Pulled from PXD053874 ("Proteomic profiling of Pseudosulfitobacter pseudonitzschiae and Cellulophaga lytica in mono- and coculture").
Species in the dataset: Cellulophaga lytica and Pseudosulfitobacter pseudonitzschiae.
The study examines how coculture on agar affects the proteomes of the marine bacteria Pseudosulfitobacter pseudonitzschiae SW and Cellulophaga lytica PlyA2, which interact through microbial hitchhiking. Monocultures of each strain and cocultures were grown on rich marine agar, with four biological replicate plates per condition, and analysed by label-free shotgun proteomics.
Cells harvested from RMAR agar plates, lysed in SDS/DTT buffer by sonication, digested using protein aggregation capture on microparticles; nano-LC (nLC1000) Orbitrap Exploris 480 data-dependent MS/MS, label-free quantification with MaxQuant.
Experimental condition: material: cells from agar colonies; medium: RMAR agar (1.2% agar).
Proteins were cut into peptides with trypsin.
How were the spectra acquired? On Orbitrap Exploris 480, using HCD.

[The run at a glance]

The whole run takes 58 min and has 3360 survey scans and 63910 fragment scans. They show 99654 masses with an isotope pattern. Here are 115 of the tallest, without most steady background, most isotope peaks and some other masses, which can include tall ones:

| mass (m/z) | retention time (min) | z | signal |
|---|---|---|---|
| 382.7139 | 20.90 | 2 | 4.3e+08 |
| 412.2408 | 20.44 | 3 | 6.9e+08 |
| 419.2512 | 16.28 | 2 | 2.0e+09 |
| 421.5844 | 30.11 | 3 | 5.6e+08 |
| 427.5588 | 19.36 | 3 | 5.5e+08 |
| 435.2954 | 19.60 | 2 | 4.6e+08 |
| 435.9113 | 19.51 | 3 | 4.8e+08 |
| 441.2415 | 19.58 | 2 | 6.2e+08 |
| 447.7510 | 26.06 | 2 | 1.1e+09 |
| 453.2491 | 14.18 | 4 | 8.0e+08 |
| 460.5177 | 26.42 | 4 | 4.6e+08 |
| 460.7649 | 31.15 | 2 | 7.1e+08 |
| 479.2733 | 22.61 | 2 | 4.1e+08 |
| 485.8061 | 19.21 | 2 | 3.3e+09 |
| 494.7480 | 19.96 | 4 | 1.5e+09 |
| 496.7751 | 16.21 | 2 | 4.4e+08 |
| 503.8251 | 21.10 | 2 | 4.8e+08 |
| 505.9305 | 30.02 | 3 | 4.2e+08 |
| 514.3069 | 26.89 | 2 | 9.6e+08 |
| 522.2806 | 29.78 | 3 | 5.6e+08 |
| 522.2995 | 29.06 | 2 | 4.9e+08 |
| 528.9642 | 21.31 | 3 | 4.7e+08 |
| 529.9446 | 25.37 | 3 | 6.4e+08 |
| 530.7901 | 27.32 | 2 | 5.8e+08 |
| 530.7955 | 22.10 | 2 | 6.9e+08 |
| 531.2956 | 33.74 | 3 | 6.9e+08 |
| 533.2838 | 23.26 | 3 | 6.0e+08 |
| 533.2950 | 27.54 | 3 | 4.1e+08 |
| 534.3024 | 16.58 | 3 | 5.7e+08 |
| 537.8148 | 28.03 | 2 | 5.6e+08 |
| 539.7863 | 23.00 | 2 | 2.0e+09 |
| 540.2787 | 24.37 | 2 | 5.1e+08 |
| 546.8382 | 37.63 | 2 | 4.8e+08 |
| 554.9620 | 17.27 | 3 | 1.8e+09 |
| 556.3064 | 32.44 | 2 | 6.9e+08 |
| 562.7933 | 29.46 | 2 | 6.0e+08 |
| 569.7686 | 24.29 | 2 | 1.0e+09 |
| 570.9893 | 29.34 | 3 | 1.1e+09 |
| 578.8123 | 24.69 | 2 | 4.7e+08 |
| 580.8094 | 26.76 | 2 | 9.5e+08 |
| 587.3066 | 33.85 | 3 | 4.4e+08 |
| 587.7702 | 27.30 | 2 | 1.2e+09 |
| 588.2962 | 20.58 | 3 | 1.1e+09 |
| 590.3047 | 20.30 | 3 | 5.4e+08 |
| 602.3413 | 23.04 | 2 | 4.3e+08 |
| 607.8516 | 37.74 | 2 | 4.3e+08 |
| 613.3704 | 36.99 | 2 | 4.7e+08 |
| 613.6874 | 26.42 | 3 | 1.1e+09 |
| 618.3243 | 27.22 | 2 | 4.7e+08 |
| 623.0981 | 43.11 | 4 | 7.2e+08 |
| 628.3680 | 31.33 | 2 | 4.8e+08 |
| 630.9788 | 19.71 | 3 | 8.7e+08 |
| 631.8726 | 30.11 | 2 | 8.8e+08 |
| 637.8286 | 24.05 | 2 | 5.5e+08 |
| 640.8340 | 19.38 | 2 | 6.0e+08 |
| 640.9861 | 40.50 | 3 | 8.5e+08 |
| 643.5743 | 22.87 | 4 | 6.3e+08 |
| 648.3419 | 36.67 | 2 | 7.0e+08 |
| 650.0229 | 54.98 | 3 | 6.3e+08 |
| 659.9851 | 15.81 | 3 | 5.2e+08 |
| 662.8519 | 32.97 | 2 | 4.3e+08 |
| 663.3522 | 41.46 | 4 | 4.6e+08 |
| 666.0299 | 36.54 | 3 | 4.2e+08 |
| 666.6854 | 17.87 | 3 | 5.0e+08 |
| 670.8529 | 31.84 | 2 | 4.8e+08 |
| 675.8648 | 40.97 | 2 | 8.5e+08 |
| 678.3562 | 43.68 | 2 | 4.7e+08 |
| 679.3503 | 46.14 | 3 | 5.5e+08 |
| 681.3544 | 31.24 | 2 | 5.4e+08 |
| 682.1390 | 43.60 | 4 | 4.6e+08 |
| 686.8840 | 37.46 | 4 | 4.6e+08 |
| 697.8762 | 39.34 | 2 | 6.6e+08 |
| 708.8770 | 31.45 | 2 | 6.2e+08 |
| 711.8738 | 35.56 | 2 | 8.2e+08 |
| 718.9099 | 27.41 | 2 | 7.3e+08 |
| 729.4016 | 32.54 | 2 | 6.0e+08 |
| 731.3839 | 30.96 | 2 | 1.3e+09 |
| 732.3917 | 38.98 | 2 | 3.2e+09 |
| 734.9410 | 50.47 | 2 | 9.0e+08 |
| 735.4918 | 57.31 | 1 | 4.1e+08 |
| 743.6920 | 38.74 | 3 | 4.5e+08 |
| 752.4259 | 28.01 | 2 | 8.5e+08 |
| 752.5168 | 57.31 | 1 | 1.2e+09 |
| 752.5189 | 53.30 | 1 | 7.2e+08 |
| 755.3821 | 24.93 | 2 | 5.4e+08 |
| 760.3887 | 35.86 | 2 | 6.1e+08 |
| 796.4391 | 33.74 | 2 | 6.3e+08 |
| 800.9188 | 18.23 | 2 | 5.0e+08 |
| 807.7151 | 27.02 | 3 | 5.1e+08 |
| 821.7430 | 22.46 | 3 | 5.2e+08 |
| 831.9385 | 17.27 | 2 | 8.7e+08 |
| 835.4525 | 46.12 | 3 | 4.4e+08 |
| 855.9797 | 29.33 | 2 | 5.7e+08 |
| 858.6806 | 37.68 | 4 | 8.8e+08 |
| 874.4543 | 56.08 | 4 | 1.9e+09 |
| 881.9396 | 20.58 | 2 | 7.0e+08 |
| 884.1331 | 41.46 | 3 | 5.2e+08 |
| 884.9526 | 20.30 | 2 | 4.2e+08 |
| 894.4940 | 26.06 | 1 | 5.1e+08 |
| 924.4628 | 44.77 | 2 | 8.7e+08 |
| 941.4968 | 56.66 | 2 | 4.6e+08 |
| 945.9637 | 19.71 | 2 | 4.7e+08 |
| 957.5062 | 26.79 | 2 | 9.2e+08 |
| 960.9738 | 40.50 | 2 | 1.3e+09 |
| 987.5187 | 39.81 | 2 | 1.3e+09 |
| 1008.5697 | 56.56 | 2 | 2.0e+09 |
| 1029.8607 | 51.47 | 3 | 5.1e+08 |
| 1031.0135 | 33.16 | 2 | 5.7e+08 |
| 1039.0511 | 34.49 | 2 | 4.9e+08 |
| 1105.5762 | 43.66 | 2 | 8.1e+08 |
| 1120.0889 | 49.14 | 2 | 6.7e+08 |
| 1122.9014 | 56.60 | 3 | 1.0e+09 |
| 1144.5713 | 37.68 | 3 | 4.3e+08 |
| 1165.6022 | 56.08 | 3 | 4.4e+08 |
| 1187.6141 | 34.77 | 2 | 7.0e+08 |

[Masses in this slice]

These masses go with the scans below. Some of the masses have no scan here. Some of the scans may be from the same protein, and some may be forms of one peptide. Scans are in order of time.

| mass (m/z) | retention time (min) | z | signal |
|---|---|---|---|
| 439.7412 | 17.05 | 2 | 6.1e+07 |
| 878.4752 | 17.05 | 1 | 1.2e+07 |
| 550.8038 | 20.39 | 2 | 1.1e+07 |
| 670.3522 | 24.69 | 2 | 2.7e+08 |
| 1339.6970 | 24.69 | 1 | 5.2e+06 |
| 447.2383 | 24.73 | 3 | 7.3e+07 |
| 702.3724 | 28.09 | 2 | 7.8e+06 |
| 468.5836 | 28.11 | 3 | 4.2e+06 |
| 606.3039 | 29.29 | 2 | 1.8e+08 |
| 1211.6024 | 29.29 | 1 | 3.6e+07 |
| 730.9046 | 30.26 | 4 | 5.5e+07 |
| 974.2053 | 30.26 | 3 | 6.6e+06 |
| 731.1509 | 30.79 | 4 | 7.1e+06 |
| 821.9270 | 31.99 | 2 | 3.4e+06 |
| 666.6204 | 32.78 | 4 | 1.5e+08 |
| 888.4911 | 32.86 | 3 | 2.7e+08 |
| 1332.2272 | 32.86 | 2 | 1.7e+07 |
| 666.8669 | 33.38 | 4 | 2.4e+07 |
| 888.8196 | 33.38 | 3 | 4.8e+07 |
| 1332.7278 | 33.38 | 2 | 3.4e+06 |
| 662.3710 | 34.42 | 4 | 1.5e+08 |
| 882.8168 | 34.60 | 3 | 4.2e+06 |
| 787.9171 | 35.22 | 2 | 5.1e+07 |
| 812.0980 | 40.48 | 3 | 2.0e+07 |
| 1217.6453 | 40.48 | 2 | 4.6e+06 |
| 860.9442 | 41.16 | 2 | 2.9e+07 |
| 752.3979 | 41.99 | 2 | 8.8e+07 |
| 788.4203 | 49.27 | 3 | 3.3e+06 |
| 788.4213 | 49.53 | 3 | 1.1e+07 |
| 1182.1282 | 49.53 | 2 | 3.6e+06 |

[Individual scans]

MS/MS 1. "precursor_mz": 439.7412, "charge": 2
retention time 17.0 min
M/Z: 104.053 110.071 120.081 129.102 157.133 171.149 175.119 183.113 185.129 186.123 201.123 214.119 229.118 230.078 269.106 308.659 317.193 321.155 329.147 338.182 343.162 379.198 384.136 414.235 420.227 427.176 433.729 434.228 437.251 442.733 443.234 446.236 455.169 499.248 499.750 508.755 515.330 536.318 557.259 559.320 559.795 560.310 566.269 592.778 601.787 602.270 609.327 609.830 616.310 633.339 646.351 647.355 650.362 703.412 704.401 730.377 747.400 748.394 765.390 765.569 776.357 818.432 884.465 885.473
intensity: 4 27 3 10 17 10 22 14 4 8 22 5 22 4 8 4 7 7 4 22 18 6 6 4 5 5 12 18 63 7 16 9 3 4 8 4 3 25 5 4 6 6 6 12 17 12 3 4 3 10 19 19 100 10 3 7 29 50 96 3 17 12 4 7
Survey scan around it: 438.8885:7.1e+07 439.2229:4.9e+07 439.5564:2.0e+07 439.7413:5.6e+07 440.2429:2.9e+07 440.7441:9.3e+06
Fragment matches:
175.119 y1 +R
338.182 y2 +Y
437.251 y3 +V
536.318 y4 +V
650.362 y5 +N
765.390 y6 +D
229.118 b2 +LD
343.162 b3 +N
321.155 y2-NH3
420.227 y3-NH3
633.339 y5-NH3
201.123 a2
186.123 internal NV-CO
214.119 internal NV
230.078 internal DN
329.147 internal DNV
Peptide: LDNVVYR
Match confidence: near certain
Protein: Small ribosomal subunit protein uS4 (rpsD, F0RF17)
Likely also present: LADMHTSIEAAR (3+), giving b2 185.129, y3 317.193, y4 446.236, y5 559.320, y6 646.351, y7 747.400

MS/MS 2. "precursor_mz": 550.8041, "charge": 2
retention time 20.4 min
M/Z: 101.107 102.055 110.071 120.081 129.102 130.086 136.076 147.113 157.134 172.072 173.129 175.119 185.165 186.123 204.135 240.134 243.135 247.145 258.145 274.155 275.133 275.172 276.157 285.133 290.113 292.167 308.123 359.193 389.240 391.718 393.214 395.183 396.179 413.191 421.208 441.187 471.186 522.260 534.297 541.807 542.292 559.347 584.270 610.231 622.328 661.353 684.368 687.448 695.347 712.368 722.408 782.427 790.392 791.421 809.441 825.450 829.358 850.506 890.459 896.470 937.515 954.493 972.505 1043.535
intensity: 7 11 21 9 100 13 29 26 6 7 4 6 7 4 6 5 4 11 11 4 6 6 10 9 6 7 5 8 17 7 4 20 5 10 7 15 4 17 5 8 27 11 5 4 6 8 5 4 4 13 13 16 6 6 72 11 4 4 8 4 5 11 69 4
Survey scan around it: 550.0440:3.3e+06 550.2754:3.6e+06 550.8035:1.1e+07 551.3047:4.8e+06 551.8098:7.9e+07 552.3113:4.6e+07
Fragment matches:
147.113 y1 +K
276.157 y2 +E
389.240 y3 +L
559.347 y5 +GI
722.408 y6 +Y
809.441 y7 +S
972.505 y8 +Y
292.167 b2 +KY
712.368 b6
825.450 b7 +L
954.493 b8 +E
129.102 y1-H2O
130.086 y1-NH3
258.145 y2-H2O
274.155 b2-H2O
695.347 b6-NH3
101.107 a1
684.368 a6
542.292 precursor-NH3++
243.135 internal LE
290.113 internal SYG-H2O
308.123 internal SYG
421.208 internal SYGI
471.186 internal YSYG
102.055 immonium E
136.076 immonium Y
Peptide: KYSYGILEK
Match confidence: near certain
Protein: Small ribosomal subunit protein uS4 (rpsD, F0RF17)

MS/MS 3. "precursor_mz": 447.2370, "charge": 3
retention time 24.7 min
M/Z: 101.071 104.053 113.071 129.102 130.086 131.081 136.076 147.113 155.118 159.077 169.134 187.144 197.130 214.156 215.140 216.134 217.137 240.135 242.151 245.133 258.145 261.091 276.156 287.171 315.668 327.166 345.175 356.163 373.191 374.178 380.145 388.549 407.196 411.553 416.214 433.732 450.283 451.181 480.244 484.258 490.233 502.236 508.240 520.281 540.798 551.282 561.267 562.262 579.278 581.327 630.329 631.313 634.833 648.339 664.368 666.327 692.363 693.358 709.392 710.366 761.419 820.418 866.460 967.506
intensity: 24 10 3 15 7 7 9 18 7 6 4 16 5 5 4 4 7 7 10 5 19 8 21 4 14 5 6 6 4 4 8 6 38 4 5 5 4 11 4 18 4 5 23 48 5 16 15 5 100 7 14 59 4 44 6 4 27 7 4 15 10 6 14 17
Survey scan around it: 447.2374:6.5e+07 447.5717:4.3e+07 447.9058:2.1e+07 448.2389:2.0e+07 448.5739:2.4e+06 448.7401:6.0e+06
Fragment matches:
147.113 y1 +K
276.156 y2 +E
407.196 y3 +M
520.281 y4 +L
648.339 y5 +Q
761.419 y6 +I
216.134 b2 +KS
345.175 b3 +E
508.240 b4 +Y
579.278 b5 +A
692.363 b6 +I
820.418 b7 +Q
129.102 y1-H2O
130.086 y1-NH3
258.145 y2-H2O
630.329 y5-H2O
631.313 y5-NH3
315.668 y5-H2O++
327.166 b3-H2O
490.233 b4-H2O
561.267 b5-H2O
480.244 a4
551.282 a5
664.368 a6
214.156 internal IQ-CO
217.137 internal LM-CO
242.151 internal IQ
245.133 internal LM
261.091 internal ME
356.163 internal LME-H2O
373.191 internal QLM
374.178 internal LME
380.145 internal SEY
451.181 internal SEYA
502.236 internal QLME
101.071 immonium Q
104.053 immonium M
136.076 immonium Y
Peptide: KSEYAIQLMEK
Match confidence: near certain
Protein: Small ribosomal subunit protein uS4 (rpsD, F0RF17)

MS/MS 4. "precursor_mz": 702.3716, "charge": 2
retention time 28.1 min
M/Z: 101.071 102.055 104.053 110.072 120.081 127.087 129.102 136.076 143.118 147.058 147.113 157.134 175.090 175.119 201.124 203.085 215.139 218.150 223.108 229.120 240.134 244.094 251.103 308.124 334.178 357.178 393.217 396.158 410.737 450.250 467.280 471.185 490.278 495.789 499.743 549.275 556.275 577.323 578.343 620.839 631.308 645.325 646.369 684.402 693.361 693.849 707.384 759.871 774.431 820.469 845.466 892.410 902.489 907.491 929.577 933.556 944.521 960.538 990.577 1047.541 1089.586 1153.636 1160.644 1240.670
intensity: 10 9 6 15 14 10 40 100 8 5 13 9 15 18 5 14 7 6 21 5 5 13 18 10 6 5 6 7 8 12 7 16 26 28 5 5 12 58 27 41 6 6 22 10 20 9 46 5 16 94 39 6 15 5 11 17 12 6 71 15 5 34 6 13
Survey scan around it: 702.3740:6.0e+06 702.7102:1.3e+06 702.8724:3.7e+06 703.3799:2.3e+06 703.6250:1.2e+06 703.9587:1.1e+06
Fragment matches:
175.119 y1 +R
450.250 y3 +QF
578.343 y4 +K
707.384 y5 +E
820.469 y6 +L
410.737 y6++
933.556 y7 +I
467.280 y7++
990.577 y8 +G
495.789 y8++
1153.636 y9 +Y
577.323 y9++
1240.670 y10 +S
620.839 y10++
251.103 b2 +YS
471.185 b4 +YG
396.158 b3-H2O
223.108 a2
693.361 precursor-H2O++
308.124 internal SYG
334.178 internal YGI
101.071 immonium Q
102.055 immonium E
120.081 immonium F
136.076 immonium Y
Peptide: YSYGILEKQFR
Match confidence: near certain
Protein: Small ribosomal subunit protein uS4 (rpsD, F0RF17)

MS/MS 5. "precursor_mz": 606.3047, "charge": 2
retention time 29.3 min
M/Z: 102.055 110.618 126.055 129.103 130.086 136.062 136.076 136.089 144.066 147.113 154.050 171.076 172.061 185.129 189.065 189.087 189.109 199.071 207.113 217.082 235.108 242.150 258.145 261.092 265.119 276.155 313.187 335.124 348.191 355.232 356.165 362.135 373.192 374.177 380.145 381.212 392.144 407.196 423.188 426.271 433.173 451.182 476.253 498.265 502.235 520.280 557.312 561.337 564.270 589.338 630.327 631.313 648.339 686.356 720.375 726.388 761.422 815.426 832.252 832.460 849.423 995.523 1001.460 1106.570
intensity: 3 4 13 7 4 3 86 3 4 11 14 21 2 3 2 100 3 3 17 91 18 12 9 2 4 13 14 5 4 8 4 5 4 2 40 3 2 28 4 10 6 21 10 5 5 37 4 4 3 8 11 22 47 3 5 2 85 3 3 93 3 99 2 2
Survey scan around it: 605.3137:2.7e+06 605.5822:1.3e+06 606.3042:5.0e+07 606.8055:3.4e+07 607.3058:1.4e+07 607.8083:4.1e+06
Compared with scan 3, the neutral mass is about 128.09 Da lighter. The peaks in common include scan 3's y1, y2, y3, y4, y5 and y6. Shifted by that mass: scan 3's b3 to 217.082 (b2 here), b4 to 380.145 (b3 here), b5 to 451.182 (b4 here), b6 to 564.270 (b5 here).
Fragment matches:
147.113 y1 +K
276.155 y2 +E
407.196 y3 +M
520.280 y4 +L
648.339 y5 +Q
761.422 y6 +I
381.212 y6++
832.460 y7 +A
995.523 y8 +Y
498.265 y8++
217.082 b2 +SE
380.145 b3 +Y
451.182 b4 +A
564.270 b5 +I
129.103 y1-H2O
130.086 y1-NH3
258.145 y2-H2O
630.327 y5-H2O
631.313 y5-NH3
815.426 y7-NH3
199.071 b2-H2O
362.135 b3-H2O
433.173 b4-H2O
189.087 a2
423.188 a4
185.129 internal AI
207.113 internal YA-CO
235.108 internal YA
242.150 internal IQ
261.092 internal ME
313.187 internal AIQ
348.191 internal YAI
355.232 internal IQL
356.165 internal LME-H2O
373.192 internal QLM
374.177 internal LME
426.271 internal AIQL
476.253 internal YAIQ
502.235 internal QLME
102.055 immonium E
136.076 immonium Y
Peptide: SEYAIQLMEK
Match confidence: near certain
Protein: Small ribosomal subunit protein uS4 (rpsD, F0RF17)

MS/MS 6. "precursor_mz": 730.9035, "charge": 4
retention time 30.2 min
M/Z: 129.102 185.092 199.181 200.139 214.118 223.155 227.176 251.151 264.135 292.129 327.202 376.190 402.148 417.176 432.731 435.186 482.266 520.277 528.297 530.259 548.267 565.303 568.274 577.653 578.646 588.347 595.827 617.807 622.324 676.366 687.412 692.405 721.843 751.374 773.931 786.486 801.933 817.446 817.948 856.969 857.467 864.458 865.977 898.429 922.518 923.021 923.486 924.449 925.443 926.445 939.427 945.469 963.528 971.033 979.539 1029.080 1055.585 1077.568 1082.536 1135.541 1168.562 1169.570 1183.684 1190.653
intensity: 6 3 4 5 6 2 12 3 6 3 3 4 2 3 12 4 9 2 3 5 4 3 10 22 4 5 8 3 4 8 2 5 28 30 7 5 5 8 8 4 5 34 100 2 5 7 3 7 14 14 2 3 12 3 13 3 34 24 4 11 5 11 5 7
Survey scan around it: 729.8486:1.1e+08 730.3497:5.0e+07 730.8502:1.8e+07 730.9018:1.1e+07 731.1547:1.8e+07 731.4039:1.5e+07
Fragment matches:
588.347 y5
687.412 y6 +V
786.486 y7 +V
1055.585 y10 +PGD
528.297 y10++
1183.684 y11 +K
692.405 y13++ +SL
773.931 y14++ +Y
817.446 y15++ +S
865.977 y16++ +P
577.653 y16+++
922.518 y17++ +I
979.539 y18++ +N
1029.080 y19++ +V
251.151 b2 +HI
565.303 b5 +TVN
622.324 b6 +G
751.374 b7 +E
376.190 b7++
864.458 b8 +L
432.731 b8++
963.528 b9 +V
482.266 b9++
1077.568 b10 +N
1190.653 b11 +I
595.827 b11++
129.102 y1-H2O
856.969 y16-H2O++
857.467 y16-NH3++
971.033 y18-NH3++
223.155 a2
185.092 internal PS
214.118 internal VN
327.202 internal LVN
435.186 internal PSYS
676.366 internal PSYSLK
817.948 y15++ isotope
923.021 y17++ isotope
Peptide: HITVNGELVNIPSYSLKPGDVVGVREK
Match confidence: near certain
Protein: Small ribosomal subunit protein uS4 (rpsD, F0RF17)

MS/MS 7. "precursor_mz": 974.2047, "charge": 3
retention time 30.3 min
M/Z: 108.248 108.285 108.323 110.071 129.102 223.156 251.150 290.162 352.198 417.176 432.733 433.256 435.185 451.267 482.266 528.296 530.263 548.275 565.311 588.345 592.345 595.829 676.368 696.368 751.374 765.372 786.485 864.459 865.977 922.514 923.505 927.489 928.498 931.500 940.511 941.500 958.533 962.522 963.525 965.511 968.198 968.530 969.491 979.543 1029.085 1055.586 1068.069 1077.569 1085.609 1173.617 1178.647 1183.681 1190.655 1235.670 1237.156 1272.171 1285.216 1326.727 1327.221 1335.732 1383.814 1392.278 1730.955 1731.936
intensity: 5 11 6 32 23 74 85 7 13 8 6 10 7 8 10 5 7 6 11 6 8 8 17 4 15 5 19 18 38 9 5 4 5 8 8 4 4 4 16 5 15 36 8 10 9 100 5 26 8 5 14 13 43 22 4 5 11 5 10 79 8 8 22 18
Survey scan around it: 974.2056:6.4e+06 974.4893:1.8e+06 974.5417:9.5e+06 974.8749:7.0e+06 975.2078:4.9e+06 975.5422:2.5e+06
Same neutral mass as scan 6, in a different charge state and at about the same time. The peaks in common include scan 6's y5, y7, y10, y10++, y11, y16++, y17++ and y18++.
Fragment matches:
588.345 y5
786.485 y7 +VV
958.533 y9 +GD
1055.586 y10 +P
528.296 y10++
1183.681 y11 +K
592.345 y11++
1730.955 y16
865.977 y16++
922.514 y17++ +I
979.543 y18++ +N
1085.609 y20++ +LV
1178.647 y22++ +GE
1235.670 y23++ +N
1285.216 y24++ +V
1335.732 y25++ +T
1392.278 y26++ +I
251.150 b2 +HI
352.198 b3 +T
451.267 b4 +V
565.311 b5 +N
751.374 b7 +GE
864.459 b8 +L
432.733 b8++
963.525 b9 +V
482.266 b9++
1077.569 b10 +N
1190.655 b11 +I
595.829 b11++
1068.069 b20++
129.102 y1-H2O
941.500 y9-NH3
1326.727 y25-H2O++
1327.221 y25-NH3++
433.256 b4-H2O
223.156 a2
968.198 precursor-H2O+++
968.530 precursor-NH3+++
435.185 internal PSYS
548.275 internal PSYSL
676.368 internal PSYSLK
110.071 immonium H
Peptide: HITVNGELVNIPSYSLKPGDVVGVREK
Match confidence: near certain
Protein: Small ribosomal subunit protein uS4 (rpsD, F0RF17)

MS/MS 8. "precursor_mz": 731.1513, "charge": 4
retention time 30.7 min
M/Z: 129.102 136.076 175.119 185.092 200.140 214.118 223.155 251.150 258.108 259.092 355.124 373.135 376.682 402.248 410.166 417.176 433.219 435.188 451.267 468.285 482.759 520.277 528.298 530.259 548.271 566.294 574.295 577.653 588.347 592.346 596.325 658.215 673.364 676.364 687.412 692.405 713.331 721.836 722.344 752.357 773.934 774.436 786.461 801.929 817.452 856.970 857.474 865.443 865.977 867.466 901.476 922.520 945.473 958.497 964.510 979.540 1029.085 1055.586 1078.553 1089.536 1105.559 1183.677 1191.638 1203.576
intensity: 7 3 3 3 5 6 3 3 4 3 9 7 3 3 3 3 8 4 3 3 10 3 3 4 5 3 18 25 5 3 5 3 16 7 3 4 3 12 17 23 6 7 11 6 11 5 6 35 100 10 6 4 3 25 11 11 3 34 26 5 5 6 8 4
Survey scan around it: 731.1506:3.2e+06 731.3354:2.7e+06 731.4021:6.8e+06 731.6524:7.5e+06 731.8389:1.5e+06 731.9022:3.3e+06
Against scan 7, the neutral mass is about 0.98 Da heavier. Recurring here: that scan's y5, y10, y10++, y11, y11++, y16++, y17++ and y18++. Moved by the same mass, divided by the ion's charge: scan 7's b5 to 566.294, b7 to 752.357, b8 to 865.443, b9 to 964.510, b9++ to 482.759.
Fragment matches:
588.347 y5
687.412 y6 +V
1055.586 y10
528.298 y10++
1183.677 y11 +K
592.346 y11++
692.405 y13++ +SL
773.934 y14++ +Y
817.452 y15++ +S
865.977 y16++ +P
577.653 y16+++
922.520 y17++ +I
979.540 y18++ +N
857.474 y24+++
251.150 b2 +HI
451.267 b4 +TV
566.294 b5 +N[Deamidated]
752.357 b7 +GE
376.682 b7++
865.443 b8 +L
964.510 b9 +V
482.759 b9++
1078.553 b10 +N
1191.638 b11 +I
596.325 b11++
129.102 y1-H2O
856.970 y16-H2O++
223.155 a2
185.092 internal PS
214.118 internal VN
435.188 internal PSYS
548.271 internal PSYSL
676.364 internal PSYSLK
136.076 immonium Y
774.436 y14++ isotope
Peptide: HITVN[Deamidated]GELVNIPSYSLKPGDVVGVREK
Match confidence: near certain
Protein: Small ribosomal subunit protein uS4 (rpsD, F0RF17)

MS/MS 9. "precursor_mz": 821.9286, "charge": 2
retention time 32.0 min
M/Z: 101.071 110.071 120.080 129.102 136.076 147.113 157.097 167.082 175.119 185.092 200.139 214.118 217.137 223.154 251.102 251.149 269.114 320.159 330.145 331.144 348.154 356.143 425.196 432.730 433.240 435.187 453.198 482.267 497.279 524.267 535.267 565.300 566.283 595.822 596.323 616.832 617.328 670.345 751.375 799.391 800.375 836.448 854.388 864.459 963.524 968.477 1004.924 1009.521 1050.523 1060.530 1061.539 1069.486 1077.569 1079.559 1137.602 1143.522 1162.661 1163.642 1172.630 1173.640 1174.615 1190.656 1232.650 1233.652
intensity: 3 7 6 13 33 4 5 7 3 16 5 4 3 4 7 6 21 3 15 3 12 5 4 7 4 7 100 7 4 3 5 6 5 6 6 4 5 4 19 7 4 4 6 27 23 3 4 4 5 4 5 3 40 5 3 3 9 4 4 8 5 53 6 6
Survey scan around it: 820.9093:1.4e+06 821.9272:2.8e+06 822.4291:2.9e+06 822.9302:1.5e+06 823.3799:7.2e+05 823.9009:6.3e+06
Compared with scan 6, the neutral mass is about 1277.74 Da lighter. Recurring here: scan 6's b7, b8, b8++, b9, b9++, b10, b11 and b11++.
Fragment matches:
269.114 y2 +YS
356.143 y3 +S
453.198 y4 +P
566.283 y5 +I
251.149 b2 +HI
751.375 b7
864.459 b8 +L
432.730 b8++
963.524 b9 +V
482.267 b9++
1077.569 b10 +N
1190.656 b11 +I
595.822 b11++
251.102 y2-H2O
435.187 y4-H2O
1060.530 b10-NH3
1172.630 b11-H2O
1173.640 b11-NH3
223.154 a2
1162.661 a11
157.097 internal PS-CO
167.082 internal PS-H2O
185.092 internal PS
214.118 internal VN
330.145 internal PSY-H2O
348.154 internal PSY
110.071 immonium H
136.076 immonium Y
596.323 b11++ isotope
1061.539 b10-NH3 isotope
Peptide: HITVNGELVNIPSYS
Match confidence: near certain
Protein: Small ribosomal subunit protein uS4 (rpsD, F0RF17)

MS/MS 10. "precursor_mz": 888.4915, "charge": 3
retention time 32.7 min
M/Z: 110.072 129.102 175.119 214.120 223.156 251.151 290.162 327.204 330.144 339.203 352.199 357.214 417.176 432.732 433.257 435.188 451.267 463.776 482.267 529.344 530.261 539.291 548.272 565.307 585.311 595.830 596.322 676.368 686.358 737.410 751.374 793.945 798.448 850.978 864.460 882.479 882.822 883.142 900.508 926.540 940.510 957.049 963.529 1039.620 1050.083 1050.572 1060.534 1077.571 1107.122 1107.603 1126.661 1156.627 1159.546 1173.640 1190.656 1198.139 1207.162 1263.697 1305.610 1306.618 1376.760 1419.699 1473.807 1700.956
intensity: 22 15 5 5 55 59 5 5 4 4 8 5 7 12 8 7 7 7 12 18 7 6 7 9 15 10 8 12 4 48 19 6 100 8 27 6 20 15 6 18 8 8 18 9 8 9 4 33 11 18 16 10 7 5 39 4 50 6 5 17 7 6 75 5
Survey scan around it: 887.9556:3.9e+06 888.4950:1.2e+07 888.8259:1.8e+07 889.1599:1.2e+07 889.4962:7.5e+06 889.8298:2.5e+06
Compared with scan 6, the neutral mass is about 257.13 Da lighter. Recurring here: that scan's b7, b8, b8++, b9, b9++, b10, b11 and b11++. Moved by the same mass, divided by the ion's charge: scan 6's y7 to 529.344 (y5 here), y10 to 798.448 (y8 here), y11 to 926.540 (y9 here), y16++ to 737.410 (y14++ here), y17++ to 793.945 (y15++ here).
Fragment matches:
175.119 y1 +R
529.344 y5
798.448 y8 +PGD
926.540 y9 +K
463.776 y9++
1039.620 y10 +L
1126.661 y11 +S
1376.760 y13 +SY
1473.807 y14 +P
737.410 y14++
793.945 y15++ +I
1700.956 y16 +N
850.978 y16++
900.508 y17++ +V
957.049 y18++ +L
1050.083 y20++ +GE
1156.627 y22++ +VN
1207.162 y23++ +T
1263.697 y24++ +I
251.151 b2 +HI
352.199 b3 +T
451.267 b4 +V
565.307 b5 +N
751.374 b7 +GE
864.460 b8 +L
432.732 b8++
963.529 b9 +V
482.267 b9++
1077.571 b10 +N
539.291 b10++
1190.656 b11 +I
595.830 b11++
433.257 b4-H2O
1060.534 b10-NH3
1173.640 b11-NH3
223.156 a2
882.479 precursor-H2O+++
882.822 precursor-NH3+++
214.120 internal VN
327.204 internal LVN
435.188 internal PSYS
548.272 internal PSYSL
676.368 internal PSYSLK
110.072 immonium H
Peptide: HITVNGELVNIPSYSLKPGDVVGVR
Match confidence: near certain
Protein: Small ribosomal subunit protein uS4 (rpsD, F0RF17)
Likely also present: IGSVIFDDELTPGQQR (2+), giving b4 357.214, y5 585.311, y6 686.358, y11 1305.610

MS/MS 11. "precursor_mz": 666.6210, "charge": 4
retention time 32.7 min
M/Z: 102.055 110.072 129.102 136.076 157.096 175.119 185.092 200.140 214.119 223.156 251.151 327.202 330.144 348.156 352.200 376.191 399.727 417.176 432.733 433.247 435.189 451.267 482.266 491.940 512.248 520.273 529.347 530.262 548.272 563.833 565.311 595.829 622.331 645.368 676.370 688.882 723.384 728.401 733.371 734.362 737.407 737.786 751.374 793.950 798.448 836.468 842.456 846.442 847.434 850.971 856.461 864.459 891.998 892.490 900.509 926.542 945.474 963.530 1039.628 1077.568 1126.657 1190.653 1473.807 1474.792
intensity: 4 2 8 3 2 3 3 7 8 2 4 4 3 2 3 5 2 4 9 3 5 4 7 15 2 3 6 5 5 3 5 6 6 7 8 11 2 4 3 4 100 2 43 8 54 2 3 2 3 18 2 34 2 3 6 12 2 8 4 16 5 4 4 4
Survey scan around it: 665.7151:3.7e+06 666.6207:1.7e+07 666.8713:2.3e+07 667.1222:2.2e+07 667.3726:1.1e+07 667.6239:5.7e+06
The same neutral mass as scan 10, in a different charge state and at about the same time. Shared peaks include that scan's y9, y10, y11, y14, y14++, y15++, y16++ and y17++.
Fragment matches:
175.119 y1 +R
529.347 y5
798.448 y8 +PGD
399.727 y8++
926.542 y9 +K
1039.628 y10 +L
1126.657 y11 +S
563.833 y11++
645.368 y12++ +Y
688.882 y13++ +S
1473.807 y14 +P
737.407 y14++
491.940 y14+++
793.950 y15++ +I
850.971 y16++ +N
900.509 y17++ +V
251.151 b2 +HI
352.200 b3 +T
451.267 b4 +V
565.311 b5 +N
622.331 b6 +G
751.374 b7 +E
376.191 b7++
864.459 b8 +L
432.733 b8++
963.530 b9 +V
482.266 b9++
1077.568 b10 +N
1190.653 b11 +I
595.829 b11++
728.401 y14-H2O++
842.456 y16-NH3++
891.998 y17-NH3++
846.442 b8-H2O
847.434 b8-NH3
223.156 a2
723.384 a7
836.468 a8
129.102 internal VG-CO
157.096 internal VG
185.092 internal PS
214.119 internal VN
327.202 internal LVN
330.144 internal PSY-H2O
348.156 internal PSY
435.189 internal PSYS
548.272 internal PSYSL
676.370 internal PSYSLK
102.055 immonium E
110.072 immonium H
136.076 immonium Y
Peptide: HITVNGELVNIPSYSLKPGDVVGVR
Match confidence: near certain
Protein: Small ribosomal subunit protein uS4 (rpsD, F0RF17)

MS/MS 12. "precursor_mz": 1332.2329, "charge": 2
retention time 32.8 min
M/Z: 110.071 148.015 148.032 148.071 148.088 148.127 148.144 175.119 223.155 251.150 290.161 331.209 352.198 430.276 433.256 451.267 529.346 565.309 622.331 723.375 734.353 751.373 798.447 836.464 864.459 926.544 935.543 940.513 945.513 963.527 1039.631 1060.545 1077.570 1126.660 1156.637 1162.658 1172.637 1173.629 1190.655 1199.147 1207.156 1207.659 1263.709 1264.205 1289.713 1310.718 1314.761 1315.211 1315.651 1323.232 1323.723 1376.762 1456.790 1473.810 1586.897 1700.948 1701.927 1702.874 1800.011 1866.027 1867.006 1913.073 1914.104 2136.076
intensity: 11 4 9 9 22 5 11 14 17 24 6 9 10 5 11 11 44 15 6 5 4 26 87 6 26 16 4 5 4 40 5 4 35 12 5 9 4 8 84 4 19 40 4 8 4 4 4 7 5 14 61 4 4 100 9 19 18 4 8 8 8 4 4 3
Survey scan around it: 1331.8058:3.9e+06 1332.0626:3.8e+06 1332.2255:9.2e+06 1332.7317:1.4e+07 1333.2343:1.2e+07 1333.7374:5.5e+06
The same neutral mass as scan 10, at another charge and at about the same time. The peaks in common include that scan's y10, y11, y13, y14, y16, y22++, y23++ and y24++.
Fragment matches:
175.119 y1 +R
331.209 y3 +GV
430.276 y4 +V
529.346 y5 +V
798.447 y8 +PGD
926.544 y9 +K
1039.631 y10 +L
1126.660 y11 +S
1289.713 y12 +Y
1376.762 y13 +S
1473.810 y14 +P
1586.897 y15 +I
1700.948 y16 +N
1800.011 y17 +V
1913.073 y18 +L
1156.637 y22++
1207.156 y23++ +T
1263.709 y24++ +I
251.150 b2 +HI
352.198 b3 +T
451.267 b4 +V
565.309 b5 +N
622.331 b6 +G
751.373 b7 +E
864.459 b8 +L
963.527 b9 +V
1077.570 b10 +N
1190.655 b11 +I
1866.027 b17
1456.790 y14-NH3
433.256 b4-H2O
734.353 b7-NH3
945.513 b9-H2O
1060.545 b10-NH3
1172.637 b11-H2O
1173.629 b11-NH3
223.155 a2
723.375 a7
836.464 a8
1162.658 a11
1323.232 precursor-H2O++
1323.723 precursor-NH3++
110.071 immonium H
1207.659 y23++ isotope
1264.205 y24++ isotope
Peptide: HITVNGELVNIPSYSLKPGDVVGVR
Match confidence: near certain
Protein: Small ribosomal subunit protein uS4 (rpsD, F0RF17)

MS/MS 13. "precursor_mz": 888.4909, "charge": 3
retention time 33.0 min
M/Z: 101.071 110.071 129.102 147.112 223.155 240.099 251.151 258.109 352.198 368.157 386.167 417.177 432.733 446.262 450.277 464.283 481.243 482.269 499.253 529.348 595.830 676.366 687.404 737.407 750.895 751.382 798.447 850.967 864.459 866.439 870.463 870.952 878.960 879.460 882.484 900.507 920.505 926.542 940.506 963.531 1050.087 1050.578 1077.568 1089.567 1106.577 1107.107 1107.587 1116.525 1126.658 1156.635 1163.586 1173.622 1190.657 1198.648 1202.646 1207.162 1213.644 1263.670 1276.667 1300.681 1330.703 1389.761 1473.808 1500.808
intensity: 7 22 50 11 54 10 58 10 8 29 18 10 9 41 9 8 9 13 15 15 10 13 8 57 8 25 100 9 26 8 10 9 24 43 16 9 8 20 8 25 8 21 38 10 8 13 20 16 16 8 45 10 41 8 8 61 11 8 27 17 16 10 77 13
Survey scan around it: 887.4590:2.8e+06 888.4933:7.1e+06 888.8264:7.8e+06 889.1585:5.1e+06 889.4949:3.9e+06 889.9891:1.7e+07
The same neutral mass as scan 12, in a different charge state and at about the same time. Shared peaks include that scan's b11, y5, y8, y9, y11, y14, y22++ and y23++.
Fragment matches:
529.348 y5
798.447 y8 +PGD
926.542 y9 +K
1126.658 y11 +SL
1473.808 y14 +PSY
737.407 y14++
850.967 y16++ +NI
900.507 y17++ +V
1050.087 y20++ +GEL
1107.107 y21++ +N
1156.635 y22++ +V
1207.162 y23++ +T
251.151 b2 +HI
352.198 b3 +T
864.459 b8
432.733 b8++
963.531 b9 +V
482.269 b9++
1077.568 b10 +N
1190.657 b11 +I
595.830 b11++
1198.648 y23-NH3++
1173.622 b11-NH3
223.155 a2
882.484 precursor-H2O+++
676.366 internal PSYSLK
110.071 immonium H
Peptide: HITVNGELVNIPSYSLKPGDVVGVR
Match confidence: near certain
Protein: Small ribosomal subunit protein uS4 (rpsD, F0RF17)
Likely also present: EQQLLGGEHFTAGFLK (2+), giving y1 147.112, b2 258.109, b3 386.167, b4 499.253, y8 920.505, y11 1163.586, y12 1276.667, y13 1389.761

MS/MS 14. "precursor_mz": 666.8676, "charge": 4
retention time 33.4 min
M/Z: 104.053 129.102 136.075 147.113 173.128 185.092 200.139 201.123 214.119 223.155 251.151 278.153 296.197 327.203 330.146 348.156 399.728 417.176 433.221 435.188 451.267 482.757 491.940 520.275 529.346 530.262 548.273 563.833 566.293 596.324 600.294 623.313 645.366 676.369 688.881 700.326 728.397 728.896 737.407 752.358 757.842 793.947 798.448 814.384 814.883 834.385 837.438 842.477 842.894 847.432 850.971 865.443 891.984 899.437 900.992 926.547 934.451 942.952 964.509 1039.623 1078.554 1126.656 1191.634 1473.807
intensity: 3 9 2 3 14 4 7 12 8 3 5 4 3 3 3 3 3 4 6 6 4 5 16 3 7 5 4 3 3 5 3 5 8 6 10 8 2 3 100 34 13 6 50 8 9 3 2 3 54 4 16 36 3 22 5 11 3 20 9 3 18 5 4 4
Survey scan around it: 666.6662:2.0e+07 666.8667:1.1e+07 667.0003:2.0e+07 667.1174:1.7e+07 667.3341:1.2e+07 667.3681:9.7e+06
Relative to scan 11, the neutral mass is about 0.99 Da heavier. The peaks in common include scan 11's y11++, y12++, y13++, y14, y14++, y14+++, y15++ and y16++. Shifted by that mass, divided by the ion's charge: scan 11's b5 to 566.293, b6 to 623.313, b7 to 752.358, b8 to 865.443, b8++ to 433.221.
Fragment matches:
529.346 y5
798.448 y8 +PGD
399.728 y8++
926.547 y9 +K
1039.623 y10 +L
1126.656 y11 +S
563.833 y11++
645.366 y12++ +Y
688.881 y13++ +S
1473.807 y14 +P
737.407 y14++
491.940 y14+++
793.947 y15++ +I
850.971 y16++ +N
251.151 b2 +HI
451.267 b4 +TV
566.293 b5 +N[Deamidated]
623.313 b6 +G
752.358 b7 +E
865.443 b8 +L
433.221 b8++
964.509 b9 +V
482.757 b9++
1078.554 b10 +N
1191.634 b11 +I
596.324 b11++
728.397 y14-H2O++
728.896 y14-NH3++
891.984 y17-NH3++
847.432 b8-H2O
223.155 a2
173.128 internal TV-CO
185.092 internal PS
201.123 internal TV
214.119 internal VN
327.203 internal LVN
330.146 internal PSY-H2O
348.156 internal PSY
435.188 internal PSYS
548.273 internal PSYSL
676.369 internal PSYSLK
136.075 immonium Y
Peptide: HITVN[Deamidated]GELVNIPSYSLKPGDVVGVR
Match confidence: near certain
Protein: Small ribosomal subunit protein uS4 (rpsD, F0RF17)

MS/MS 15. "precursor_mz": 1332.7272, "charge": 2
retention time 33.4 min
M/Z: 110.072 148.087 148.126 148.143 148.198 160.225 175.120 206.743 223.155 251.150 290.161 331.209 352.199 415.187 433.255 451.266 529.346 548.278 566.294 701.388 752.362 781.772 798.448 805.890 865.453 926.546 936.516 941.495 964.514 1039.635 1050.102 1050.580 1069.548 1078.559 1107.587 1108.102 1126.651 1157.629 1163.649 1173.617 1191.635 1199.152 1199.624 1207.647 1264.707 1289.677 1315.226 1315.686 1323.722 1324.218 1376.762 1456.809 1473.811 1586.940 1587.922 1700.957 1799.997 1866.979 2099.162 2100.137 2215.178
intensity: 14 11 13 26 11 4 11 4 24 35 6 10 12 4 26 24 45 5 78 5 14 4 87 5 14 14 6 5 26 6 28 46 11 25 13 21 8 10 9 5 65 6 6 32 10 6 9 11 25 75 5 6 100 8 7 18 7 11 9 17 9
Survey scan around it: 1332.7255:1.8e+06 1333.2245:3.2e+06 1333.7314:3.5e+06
The same neutral mass as scan 14, in a different charge state and at about the same time. Recurring here: scan 14's b10, b11, y5, y8, y9, y10, y11 and y14.
Fragment matches:
175.120 y1 +R
331.209 y3 +GV
529.346 y5 +VV
701.388 y7 +GD
798.448 y8 +P
926.546 y9 +K
1039.635 y10 +L
1126.651 y11 +S
1376.762 y13 +SY
1473.811 y14 +P
1700.957 y16 +NI
1799.997 y17 +V
2099.162 y20 +GEL
1107.587 y21++ +N[Deamidated]
1207.647 y23++ +TV
251.150 b2 +HI
352.199 b3 +T
451.266 b4 +V
566.294 b5 +N[Deamidated]
752.362 b7 +GE
865.453 b8 +L
964.514 b9 +V
1078.559 b10 +N
1191.635 b11 +I
1866.979 b17
1199.152 y23-NH3++
433.255 b4-H2O
548.278 b5-H2O
1173.617 b11-H2O
223.155 a2
936.516 a9
1163.649 a11
1323.722 precursor-H2O++
1324.218 precursor-NH3++
110.072 immonium H
Peptide: HITVN[Deamidated]GELVNIPSYSLKPGDVVGVR
Match confidence: near certain
Protein: Small ribosomal subunit protein uS4 (rpsD, F0RF17)

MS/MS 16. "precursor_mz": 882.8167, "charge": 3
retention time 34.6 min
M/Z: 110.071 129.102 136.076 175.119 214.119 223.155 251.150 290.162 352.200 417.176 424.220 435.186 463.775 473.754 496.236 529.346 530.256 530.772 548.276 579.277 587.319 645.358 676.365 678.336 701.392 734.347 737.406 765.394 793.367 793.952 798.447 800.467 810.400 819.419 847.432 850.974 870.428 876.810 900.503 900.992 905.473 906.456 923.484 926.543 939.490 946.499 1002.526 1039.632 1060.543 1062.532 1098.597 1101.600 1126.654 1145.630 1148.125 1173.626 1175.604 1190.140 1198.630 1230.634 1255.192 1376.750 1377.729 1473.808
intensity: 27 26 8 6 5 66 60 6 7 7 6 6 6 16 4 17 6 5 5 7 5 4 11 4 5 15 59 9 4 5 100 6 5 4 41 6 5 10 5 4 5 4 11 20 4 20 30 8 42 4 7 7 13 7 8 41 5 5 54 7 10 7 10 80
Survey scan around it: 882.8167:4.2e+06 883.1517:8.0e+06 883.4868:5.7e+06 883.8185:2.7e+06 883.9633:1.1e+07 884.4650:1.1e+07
Compared with scan 13, the neutral mass is about 17.02 Da lighter. The peaks in common include scan 13's y5, y8, y9, y11, y14, y14++, y16++ and y17++. Moved by the same mass, divided by the ion's charge: scan 13's b8 to 847.432, b8++ to 424.220, b9 to 946.499, b9++ to 473.754, b10 to 1060.543.
Fragment matches:
175.119 y1 +R
529.346 y5
701.392 y7 +GD
798.447 y8 +P
926.543 y9 +K
463.775 y9++
1039.632 y10 +L
1126.654 y11 +S
645.358 y12++ +Y
1376.750 y13 +S
1473.808 y14 +P
737.406 y14++
793.952 y15++ +I
850.974 y16++ +N
900.503 y17++ +V
1098.597 y21++
1148.125 y22++ +V
1198.630 y23++ +T
1255.192 y24++ +I
251.150 b2 +HI
352.200 b3 +T
548.276 b5 +VN[Ammonia-loss]
734.347 b7 +GE
847.432 b8 +L
424.220 b8++
946.499 b9 +V
473.754 b9++
1060.543 b10 +N
530.772 b10++
1173.626 b11 +I
587.319 b11++
1190.140 y23-NH3++
223.155 a2
1145.630 a11
876.810 precursor-H2O+++
214.119 internal VN
435.186 internal PSYS
676.365 internal PSYSLK
110.071 immonium H
136.076 immonium Y
Peptide: HITVN[Ammonia-loss]GELVNIPSYSLKPGDVVGVR
Match confidence: likely
Protein: Small ribosomal subunit protein uS4 (rpsD, F0RF17), if the peptide is right

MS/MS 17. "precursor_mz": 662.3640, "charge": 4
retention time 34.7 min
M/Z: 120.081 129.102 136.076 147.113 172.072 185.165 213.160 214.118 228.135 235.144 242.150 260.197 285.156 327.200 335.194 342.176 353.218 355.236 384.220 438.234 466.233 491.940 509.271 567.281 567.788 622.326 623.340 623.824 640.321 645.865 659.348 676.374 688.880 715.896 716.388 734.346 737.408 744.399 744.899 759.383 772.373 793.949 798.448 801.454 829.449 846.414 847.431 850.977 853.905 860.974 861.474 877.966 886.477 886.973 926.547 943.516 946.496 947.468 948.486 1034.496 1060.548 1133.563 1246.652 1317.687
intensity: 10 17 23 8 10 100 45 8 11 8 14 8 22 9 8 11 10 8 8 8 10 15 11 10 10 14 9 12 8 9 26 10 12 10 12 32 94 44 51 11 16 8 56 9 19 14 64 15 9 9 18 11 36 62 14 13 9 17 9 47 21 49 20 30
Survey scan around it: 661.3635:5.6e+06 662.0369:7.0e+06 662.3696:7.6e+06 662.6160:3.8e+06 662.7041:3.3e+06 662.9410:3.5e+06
Fragment matches:
798.448 y8
926.547 y9 +K
688.880 y13++
737.408 y14++ +P
491.940 y14+++
793.949 y15++ +I
850.977 y16++ +N
734.346 b7
847.431 b8 +L
946.496 b9 +V
1060.548 b10 +N
327.200 internal LVN
355.236 internal VVGV
136.076 immonium Y
Peptide: HITVN[Ammonia-loss]GELVNIPSYSLKPGDVVGVR
Match confidence: long shot
Protein: Small ribosomal subunit protein uS4 (rpsD, F0RF17), if the peptide is right

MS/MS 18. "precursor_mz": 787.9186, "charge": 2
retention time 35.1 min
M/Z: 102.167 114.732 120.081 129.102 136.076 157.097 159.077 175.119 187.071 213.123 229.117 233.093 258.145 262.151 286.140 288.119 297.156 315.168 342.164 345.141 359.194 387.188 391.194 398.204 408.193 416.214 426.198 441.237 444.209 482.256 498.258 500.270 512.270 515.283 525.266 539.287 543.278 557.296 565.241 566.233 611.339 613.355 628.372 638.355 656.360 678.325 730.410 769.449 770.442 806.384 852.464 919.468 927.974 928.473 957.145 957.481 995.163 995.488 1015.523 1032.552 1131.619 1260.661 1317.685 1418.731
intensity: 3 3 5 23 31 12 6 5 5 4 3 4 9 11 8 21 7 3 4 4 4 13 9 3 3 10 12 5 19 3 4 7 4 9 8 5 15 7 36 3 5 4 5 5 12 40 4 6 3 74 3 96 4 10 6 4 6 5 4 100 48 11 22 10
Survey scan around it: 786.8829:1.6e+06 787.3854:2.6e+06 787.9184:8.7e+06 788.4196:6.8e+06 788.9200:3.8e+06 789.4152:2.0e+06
Fragment matches:
175.119 y1 +R
262.151 y2 +S
391.194 y3 +E
565.241 y4 +C[+71.0371]
678.325 y5 +L
806.384 y6 +Q
919.468 y7 +L
1032.552 y8 +L
1131.619 y9 +V
1260.661 y10 +E
1317.685 y11 +G
1418.731 y12 +T
157.097 b2 +GV
258.145 b3 +T
315.168 b4 +G
444.209 b5 +E
543.278 b6 +V
656.360 b7 +L
769.449 b8 +L
1015.523 y8-NH3
297.156 b4-H2O
426.198 b5-H2O
525.266 b6-H2O
638.355 b7-H2O
129.102 a2
416.214 a5
515.283 a6
159.077 internal TG
187.071 internal GE
229.117 internal EV
286.140 internal GEV
288.119 internal TGE
387.188 internal VTGE
Peptide: GVTGEVLLQLC[+71.0371]ESR
Match confidence: very likely
Protein: Small ribosomal subunit protein uS4 (rpsD, F0RF17)

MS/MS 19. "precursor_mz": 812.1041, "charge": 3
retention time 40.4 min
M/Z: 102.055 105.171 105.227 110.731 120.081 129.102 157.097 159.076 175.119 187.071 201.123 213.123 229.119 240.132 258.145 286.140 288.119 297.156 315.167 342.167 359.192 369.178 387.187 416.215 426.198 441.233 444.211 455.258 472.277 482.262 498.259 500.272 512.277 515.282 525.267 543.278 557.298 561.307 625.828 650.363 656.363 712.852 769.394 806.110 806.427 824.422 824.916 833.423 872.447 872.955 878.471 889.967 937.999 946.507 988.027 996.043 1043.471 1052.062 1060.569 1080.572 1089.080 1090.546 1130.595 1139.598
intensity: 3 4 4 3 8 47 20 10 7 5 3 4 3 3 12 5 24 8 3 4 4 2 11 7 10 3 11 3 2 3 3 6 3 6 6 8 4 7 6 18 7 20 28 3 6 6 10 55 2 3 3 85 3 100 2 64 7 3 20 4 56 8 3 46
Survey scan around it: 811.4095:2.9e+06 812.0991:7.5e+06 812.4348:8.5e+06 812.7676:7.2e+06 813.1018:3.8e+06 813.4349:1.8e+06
Relative to scan 18, this peptide measures about 859.47 Da heavier. Recurring here: scan 18's b2, b3, b4, b5, b6, b7 and y1.
Fragment matches:
175.119 y1 +R
650.363 y5
878.471 y7 +LD
561.307 y9++ +SR
625.828 y10++ +E
712.852 y11++ +C[+71.0371]
769.394 y12++ +L
833.423 y13++ +Q
889.967 y14++ +L
946.507 y15++ +L
996.043 y16++ +V
1060.569 y17++ +E
1089.080 y18++ +G
1139.598 y19++ +T
157.097 b2 +GV
258.145 b3 +T
315.167 b4 +G
444.211 b5 +E
543.278 b6 +V
656.363 b7 +L
1130.595 b20++
824.422 y13-H2O++
824.916 y13-NH3++
937.999 y15-NH3++
240.132 b3-H2O
297.156 b4-H2O
426.198 b5-H2O
525.267 b6-H2O
129.102 a2
416.215 a5
515.282 a6
806.427 precursor-NH3+++
159.076 internal TG
187.071 internal GE
201.123 internal VT
229.119 internal EV
286.140 internal GEV
288.119 internal TGE
387.187 internal VTGE
102.055 immonium E
Peptide: GVTGEVLLQLC[+71.0371]ESRLDNVVYR
Match confidence: very likely
Protein: Small ribosomal subunit protein uS4 (rpsD, F0RF17)

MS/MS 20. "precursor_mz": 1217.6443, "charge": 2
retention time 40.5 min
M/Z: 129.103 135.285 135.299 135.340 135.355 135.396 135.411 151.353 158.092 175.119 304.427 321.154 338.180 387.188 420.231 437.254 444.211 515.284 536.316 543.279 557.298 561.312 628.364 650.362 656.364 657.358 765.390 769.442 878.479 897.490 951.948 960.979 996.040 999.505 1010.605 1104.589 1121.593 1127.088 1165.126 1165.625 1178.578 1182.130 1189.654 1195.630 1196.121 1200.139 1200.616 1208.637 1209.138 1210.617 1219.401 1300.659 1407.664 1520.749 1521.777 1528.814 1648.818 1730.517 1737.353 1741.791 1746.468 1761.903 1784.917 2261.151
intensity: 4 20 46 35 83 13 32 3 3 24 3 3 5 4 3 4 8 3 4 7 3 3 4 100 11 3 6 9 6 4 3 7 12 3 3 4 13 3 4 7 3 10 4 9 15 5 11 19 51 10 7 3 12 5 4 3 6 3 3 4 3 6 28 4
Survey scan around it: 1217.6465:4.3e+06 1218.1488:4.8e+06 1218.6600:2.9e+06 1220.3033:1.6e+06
The same neutral mass as scan 19, at another charge and at about the same time. Shared peaks include scan 19's b5, b6, b7, y1, y5, y7 and y16++.
Fragment matches:
175.119 y1 +R
338.180 y2 +Y
437.254 y3 +V
536.316 y4 +V
650.362 y5 +N
765.390 y6 +D
878.479 y7 +L
1121.593 y9 +SR
996.040 y16++
444.211 b5
543.279 b6 +V
656.364 b7 +L
769.442 b8 +L
897.490 b9 +Q
1010.605 b10 +L
1784.917 b16
999.505 b18++ +NV
158.092 y1-NH3
321.154 y2-NH3
420.231 y3-NH3
1104.589 y9-NH3
1407.664 y11-NH3
1520.749 y12-NH3
1648.818 y13-NH3
1761.903 y14-NH3
2261.151 y19-NH3
129.103 a2
515.284 a6
628.364 a7
1208.637 precursor-H2O++
1209.138 precursor-NH3++
387.188 internal VTGE
Peptide: GVTGEVLLQLC[+71.0371]ESRLDNVVYR
Match confidence: very likely
Protein: Small ribosomal subunit protein uS4 (rpsD, F0RF17)

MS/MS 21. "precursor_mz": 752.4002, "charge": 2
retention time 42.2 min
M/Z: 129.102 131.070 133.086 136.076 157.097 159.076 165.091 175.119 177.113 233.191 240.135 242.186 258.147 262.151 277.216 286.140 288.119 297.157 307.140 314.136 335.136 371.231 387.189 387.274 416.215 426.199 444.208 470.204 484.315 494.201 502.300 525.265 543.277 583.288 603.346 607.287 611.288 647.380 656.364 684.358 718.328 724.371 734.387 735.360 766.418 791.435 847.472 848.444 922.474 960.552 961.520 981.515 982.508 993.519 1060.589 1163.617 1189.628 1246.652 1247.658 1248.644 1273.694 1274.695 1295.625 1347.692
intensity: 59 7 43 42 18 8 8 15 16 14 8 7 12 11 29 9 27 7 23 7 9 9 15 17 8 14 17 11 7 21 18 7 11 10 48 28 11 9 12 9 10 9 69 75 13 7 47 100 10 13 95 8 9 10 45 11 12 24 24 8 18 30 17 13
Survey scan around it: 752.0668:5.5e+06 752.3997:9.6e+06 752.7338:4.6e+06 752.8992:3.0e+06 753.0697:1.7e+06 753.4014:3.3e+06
Relative to scan 18, this peptide measures about 71.04 Da lighter. Shared peaks include that scan's b2, b3, b5, b6, b7, y1 and y2. Moved by the same mass: that scan's y4 to 494.201, y5 to 607.287, y7 to 848.444, y8 to 961.520, y9 to 1060.589.
Fragment matches:
175.119 y1 +R
262.151 y2 +S
494.201 y4 +CE
607.287 y5 +L
848.444 y7 +LQ
961.520 y8 +L
1060.589 y9 +V
1189.628 y10 +E
1246.652 y11 +G
1347.692 y12 +T
157.097 b2 +GV
258.147 b3 +T
444.208 b5 +GE
543.277 b6 +V
656.364 b7 +L
718.328 y6-NH3
240.135 b3-H2O
297.157 b4-H2O
426.199 b5-H2O
525.265 b6-H2O
129.102 a2
416.215 a5
159.076 internal TG
286.140 internal GEV
288.119 internal TGE
387.189 internal VTGE
1247.658 y11 isotope
Peptide: GVTGEVLLQLCESR
Match confidence: very likely
Protein: Small ribosomal subunit protein uS4 (rpsD, F0RF17)

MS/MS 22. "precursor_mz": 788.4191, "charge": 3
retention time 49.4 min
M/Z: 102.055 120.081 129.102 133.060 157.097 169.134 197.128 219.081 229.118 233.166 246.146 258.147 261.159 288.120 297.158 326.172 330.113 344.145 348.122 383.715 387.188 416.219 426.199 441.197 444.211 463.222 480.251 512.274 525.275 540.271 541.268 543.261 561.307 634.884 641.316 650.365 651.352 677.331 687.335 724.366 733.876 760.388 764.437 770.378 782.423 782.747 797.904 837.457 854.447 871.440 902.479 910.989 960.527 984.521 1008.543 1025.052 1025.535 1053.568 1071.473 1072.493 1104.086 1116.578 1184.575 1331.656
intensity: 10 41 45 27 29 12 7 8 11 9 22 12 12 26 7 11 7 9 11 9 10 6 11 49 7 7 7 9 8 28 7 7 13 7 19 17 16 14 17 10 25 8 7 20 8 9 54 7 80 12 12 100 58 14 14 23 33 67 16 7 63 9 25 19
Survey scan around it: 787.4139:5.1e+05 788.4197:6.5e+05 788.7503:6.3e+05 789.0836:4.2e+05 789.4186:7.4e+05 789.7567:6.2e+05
Against scan 20, the neutral mass is about 71.04 Da lighter. Recurring here: that scan's b5 and y5. Shifted by that mass, divided by the ion's charge: that scan's y16++ to 960.527.
Fragment matches:
650.365 y5
561.307 y9++
677.331 y11++ +CE
733.876 y12++ +L
797.904 y13++ +Q
854.447 y14++ +L
910.989 y15++ +L
960.527 y16++ +V
1025.052 y17++ +E
1053.568 y18++ +G
1104.086 y19++ +T
157.097 b2 +GV
258.147 b3 +T
444.211 b5 +GE
902.479 y15-NH3++
297.158 b4-H2O
426.199 b5-H2O
525.275 b6-H2O
129.102 a2
782.423 precursor-H2O+++
782.747 precursor-NH3+++
229.118 internal EV
288.120 internal TGE
387.188 internal VTGE
102.055 immonium E
Peptide: GVTGEVLLQLCESRLDNVVYR
Match confidence: very likely
Protein: Small ribosomal subunit protein uS4 (rpsD, F0RF17)

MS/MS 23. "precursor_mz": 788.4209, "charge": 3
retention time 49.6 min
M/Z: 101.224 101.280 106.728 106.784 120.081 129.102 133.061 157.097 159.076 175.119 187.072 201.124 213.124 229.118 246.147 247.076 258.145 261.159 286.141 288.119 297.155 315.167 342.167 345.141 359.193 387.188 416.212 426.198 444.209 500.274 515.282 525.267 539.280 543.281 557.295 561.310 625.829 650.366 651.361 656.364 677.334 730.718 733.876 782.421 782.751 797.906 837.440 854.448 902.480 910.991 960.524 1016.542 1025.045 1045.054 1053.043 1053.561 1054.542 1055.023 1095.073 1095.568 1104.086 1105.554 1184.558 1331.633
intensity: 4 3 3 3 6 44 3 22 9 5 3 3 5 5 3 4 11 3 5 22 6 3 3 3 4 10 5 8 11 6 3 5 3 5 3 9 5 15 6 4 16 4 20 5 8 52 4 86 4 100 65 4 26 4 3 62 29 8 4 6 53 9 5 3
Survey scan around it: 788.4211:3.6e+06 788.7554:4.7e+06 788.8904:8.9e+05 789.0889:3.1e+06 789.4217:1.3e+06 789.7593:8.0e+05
Same precursor as scan 22 and at about the same time. The peaks in common include scan 22's y12++, y13++, y14++, y15++, y16++, y17++, y18++ and y19++.
Fragment matches:
175.119 y1 +R
650.366 y5
561.310 y9++
625.829 y10++ +E
677.334 y11++ +C
733.876 y12++ +L
797.906 y13++ +Q
854.448 y14++ +L
910.991 y15++ +L
960.524 y16++ +V
1025.045 y17++ +E
1053.561 y18++ +G
1104.086 y19++ +T
157.097 b2 +GV
258.145 b3 +T
315.167 b4 +G
444.209 b5 +E
543.281 b6 +V
656.364 b7 +L
1095.073 b20++
902.480 y15-NH3++
1016.542 y17-NH3++
297.155 b4-H2O
426.198 b5-H2O
525.267 b6-H2O
129.102 a2
416.212 a5
515.282 a6
782.421 precursor-H2O+++
782.751 precursor-NH3+++
159.076 internal TG
187.072 internal GE
201.124 internal VT
229.118 internal EV
286.141 internal GEV
288.119 internal TGE
387.188 internal VTGE
1095.568 b20++ isotope
Peptide: GVTGEVLLQLCESRLDNVVYR
Match confidence: very likely
Protein: Small ribosomal subunit protein uS4 (rpsD, F0RF17)

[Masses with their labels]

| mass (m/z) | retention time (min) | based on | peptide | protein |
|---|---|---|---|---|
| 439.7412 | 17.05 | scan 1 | LDNVVYR | rpsD |
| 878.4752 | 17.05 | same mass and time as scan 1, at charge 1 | LDNVVYR | rpsD |
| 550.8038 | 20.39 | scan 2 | KYSYGILEK | rpsD |
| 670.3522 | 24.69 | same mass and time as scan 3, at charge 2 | KSEYAIQLMEK | rpsD |
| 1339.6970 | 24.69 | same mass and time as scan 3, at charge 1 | KSEYAIQLMEK | rpsD |
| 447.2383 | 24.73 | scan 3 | KSEYAIQLMEK | rpsD |
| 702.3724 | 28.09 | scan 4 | YSYGILEKQFR | rpsD |
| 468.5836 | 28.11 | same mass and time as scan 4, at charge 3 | YSYGILEKQFR | rpsD |
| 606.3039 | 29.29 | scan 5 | SEYAIQLMEK | rpsD |
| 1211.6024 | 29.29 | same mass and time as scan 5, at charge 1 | SEYAIQLMEK | rpsD |
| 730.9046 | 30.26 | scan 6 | HITVNGELVNIPSYSLKPGDVVGVREK | rpsD |
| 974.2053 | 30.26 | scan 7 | HITVNGELVNIPSYSLKPGDVVGVREK | rpsD |
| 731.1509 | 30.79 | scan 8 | HITVN[Deamidated]GELVNIPSYSLKPGDVVGVREK | rpsD |
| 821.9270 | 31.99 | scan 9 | HITVNGELVNIPSYS | rpsD |
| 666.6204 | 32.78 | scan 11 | HITVNGELVNIPSYSLKPGDVVGVR | rpsD |
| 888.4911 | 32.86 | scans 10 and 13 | HITVNGELVNIPSYSLKPGDVVGVR | rpsD |
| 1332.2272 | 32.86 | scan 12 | HITVNGELVNIPSYSLKPGDVVGVR | rpsD |
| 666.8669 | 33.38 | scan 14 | HITVN[Deamidated]GELVNIPSYSLKPGDVVGVR | rpsD |
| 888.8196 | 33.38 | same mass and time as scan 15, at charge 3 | HITVN[Deamidated]GELVNIPSYSLKPGDVVGVR | rpsD |
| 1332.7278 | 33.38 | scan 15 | HITVN[Deamidated]GELVNIPSYSLKPGDVVGVR | rpsD |
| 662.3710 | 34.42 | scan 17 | HITVN[Ammonia-loss]GELVNIPSYSLKPGDVVGVR (only a guess) | rpsD, if the peptide is right |
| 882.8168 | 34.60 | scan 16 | HITVN[Ammonia-loss]GELVNIPSYSLKPGDVVGVR (uncertain) | rpsD, if the peptide is right |
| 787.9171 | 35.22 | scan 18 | GVTGEVLLQLC[+71.0371]ESR | rpsD |
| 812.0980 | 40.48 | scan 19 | GVTGEVLLQLC[+71.0371]ESRLDNVVYR | rpsD |
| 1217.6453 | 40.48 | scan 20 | GVTGEVLLQLC[+71.0371]ESRLDNVVYR | rpsD |
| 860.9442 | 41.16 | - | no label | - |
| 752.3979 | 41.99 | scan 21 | GVTGEVLLQLCESR | rpsD |
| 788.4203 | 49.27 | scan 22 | GVTGEVLLQLCESRLDNVVYR | rpsD |
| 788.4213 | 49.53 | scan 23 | GVTGEVLLQLCESRLDNVVYR | rpsD |
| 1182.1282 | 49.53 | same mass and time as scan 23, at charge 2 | GVTGEVLLQLCESRLDNVVYR | rpsD |

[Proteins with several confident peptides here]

- Scans 1, 2, 3, 4, 5, 6, 7, 8, 9, 10, 11, 12, 13, 14, 15, 18, 19, 20, 21, 22 and 23: 10 peptides of Small ribosomal subunit protein uS4 (rpsD, F0RF17). These scans cover residues 45-55, 59-70, 81-101 and 119-145 of its 201 residues. Scans 16 and 17 may belong here too.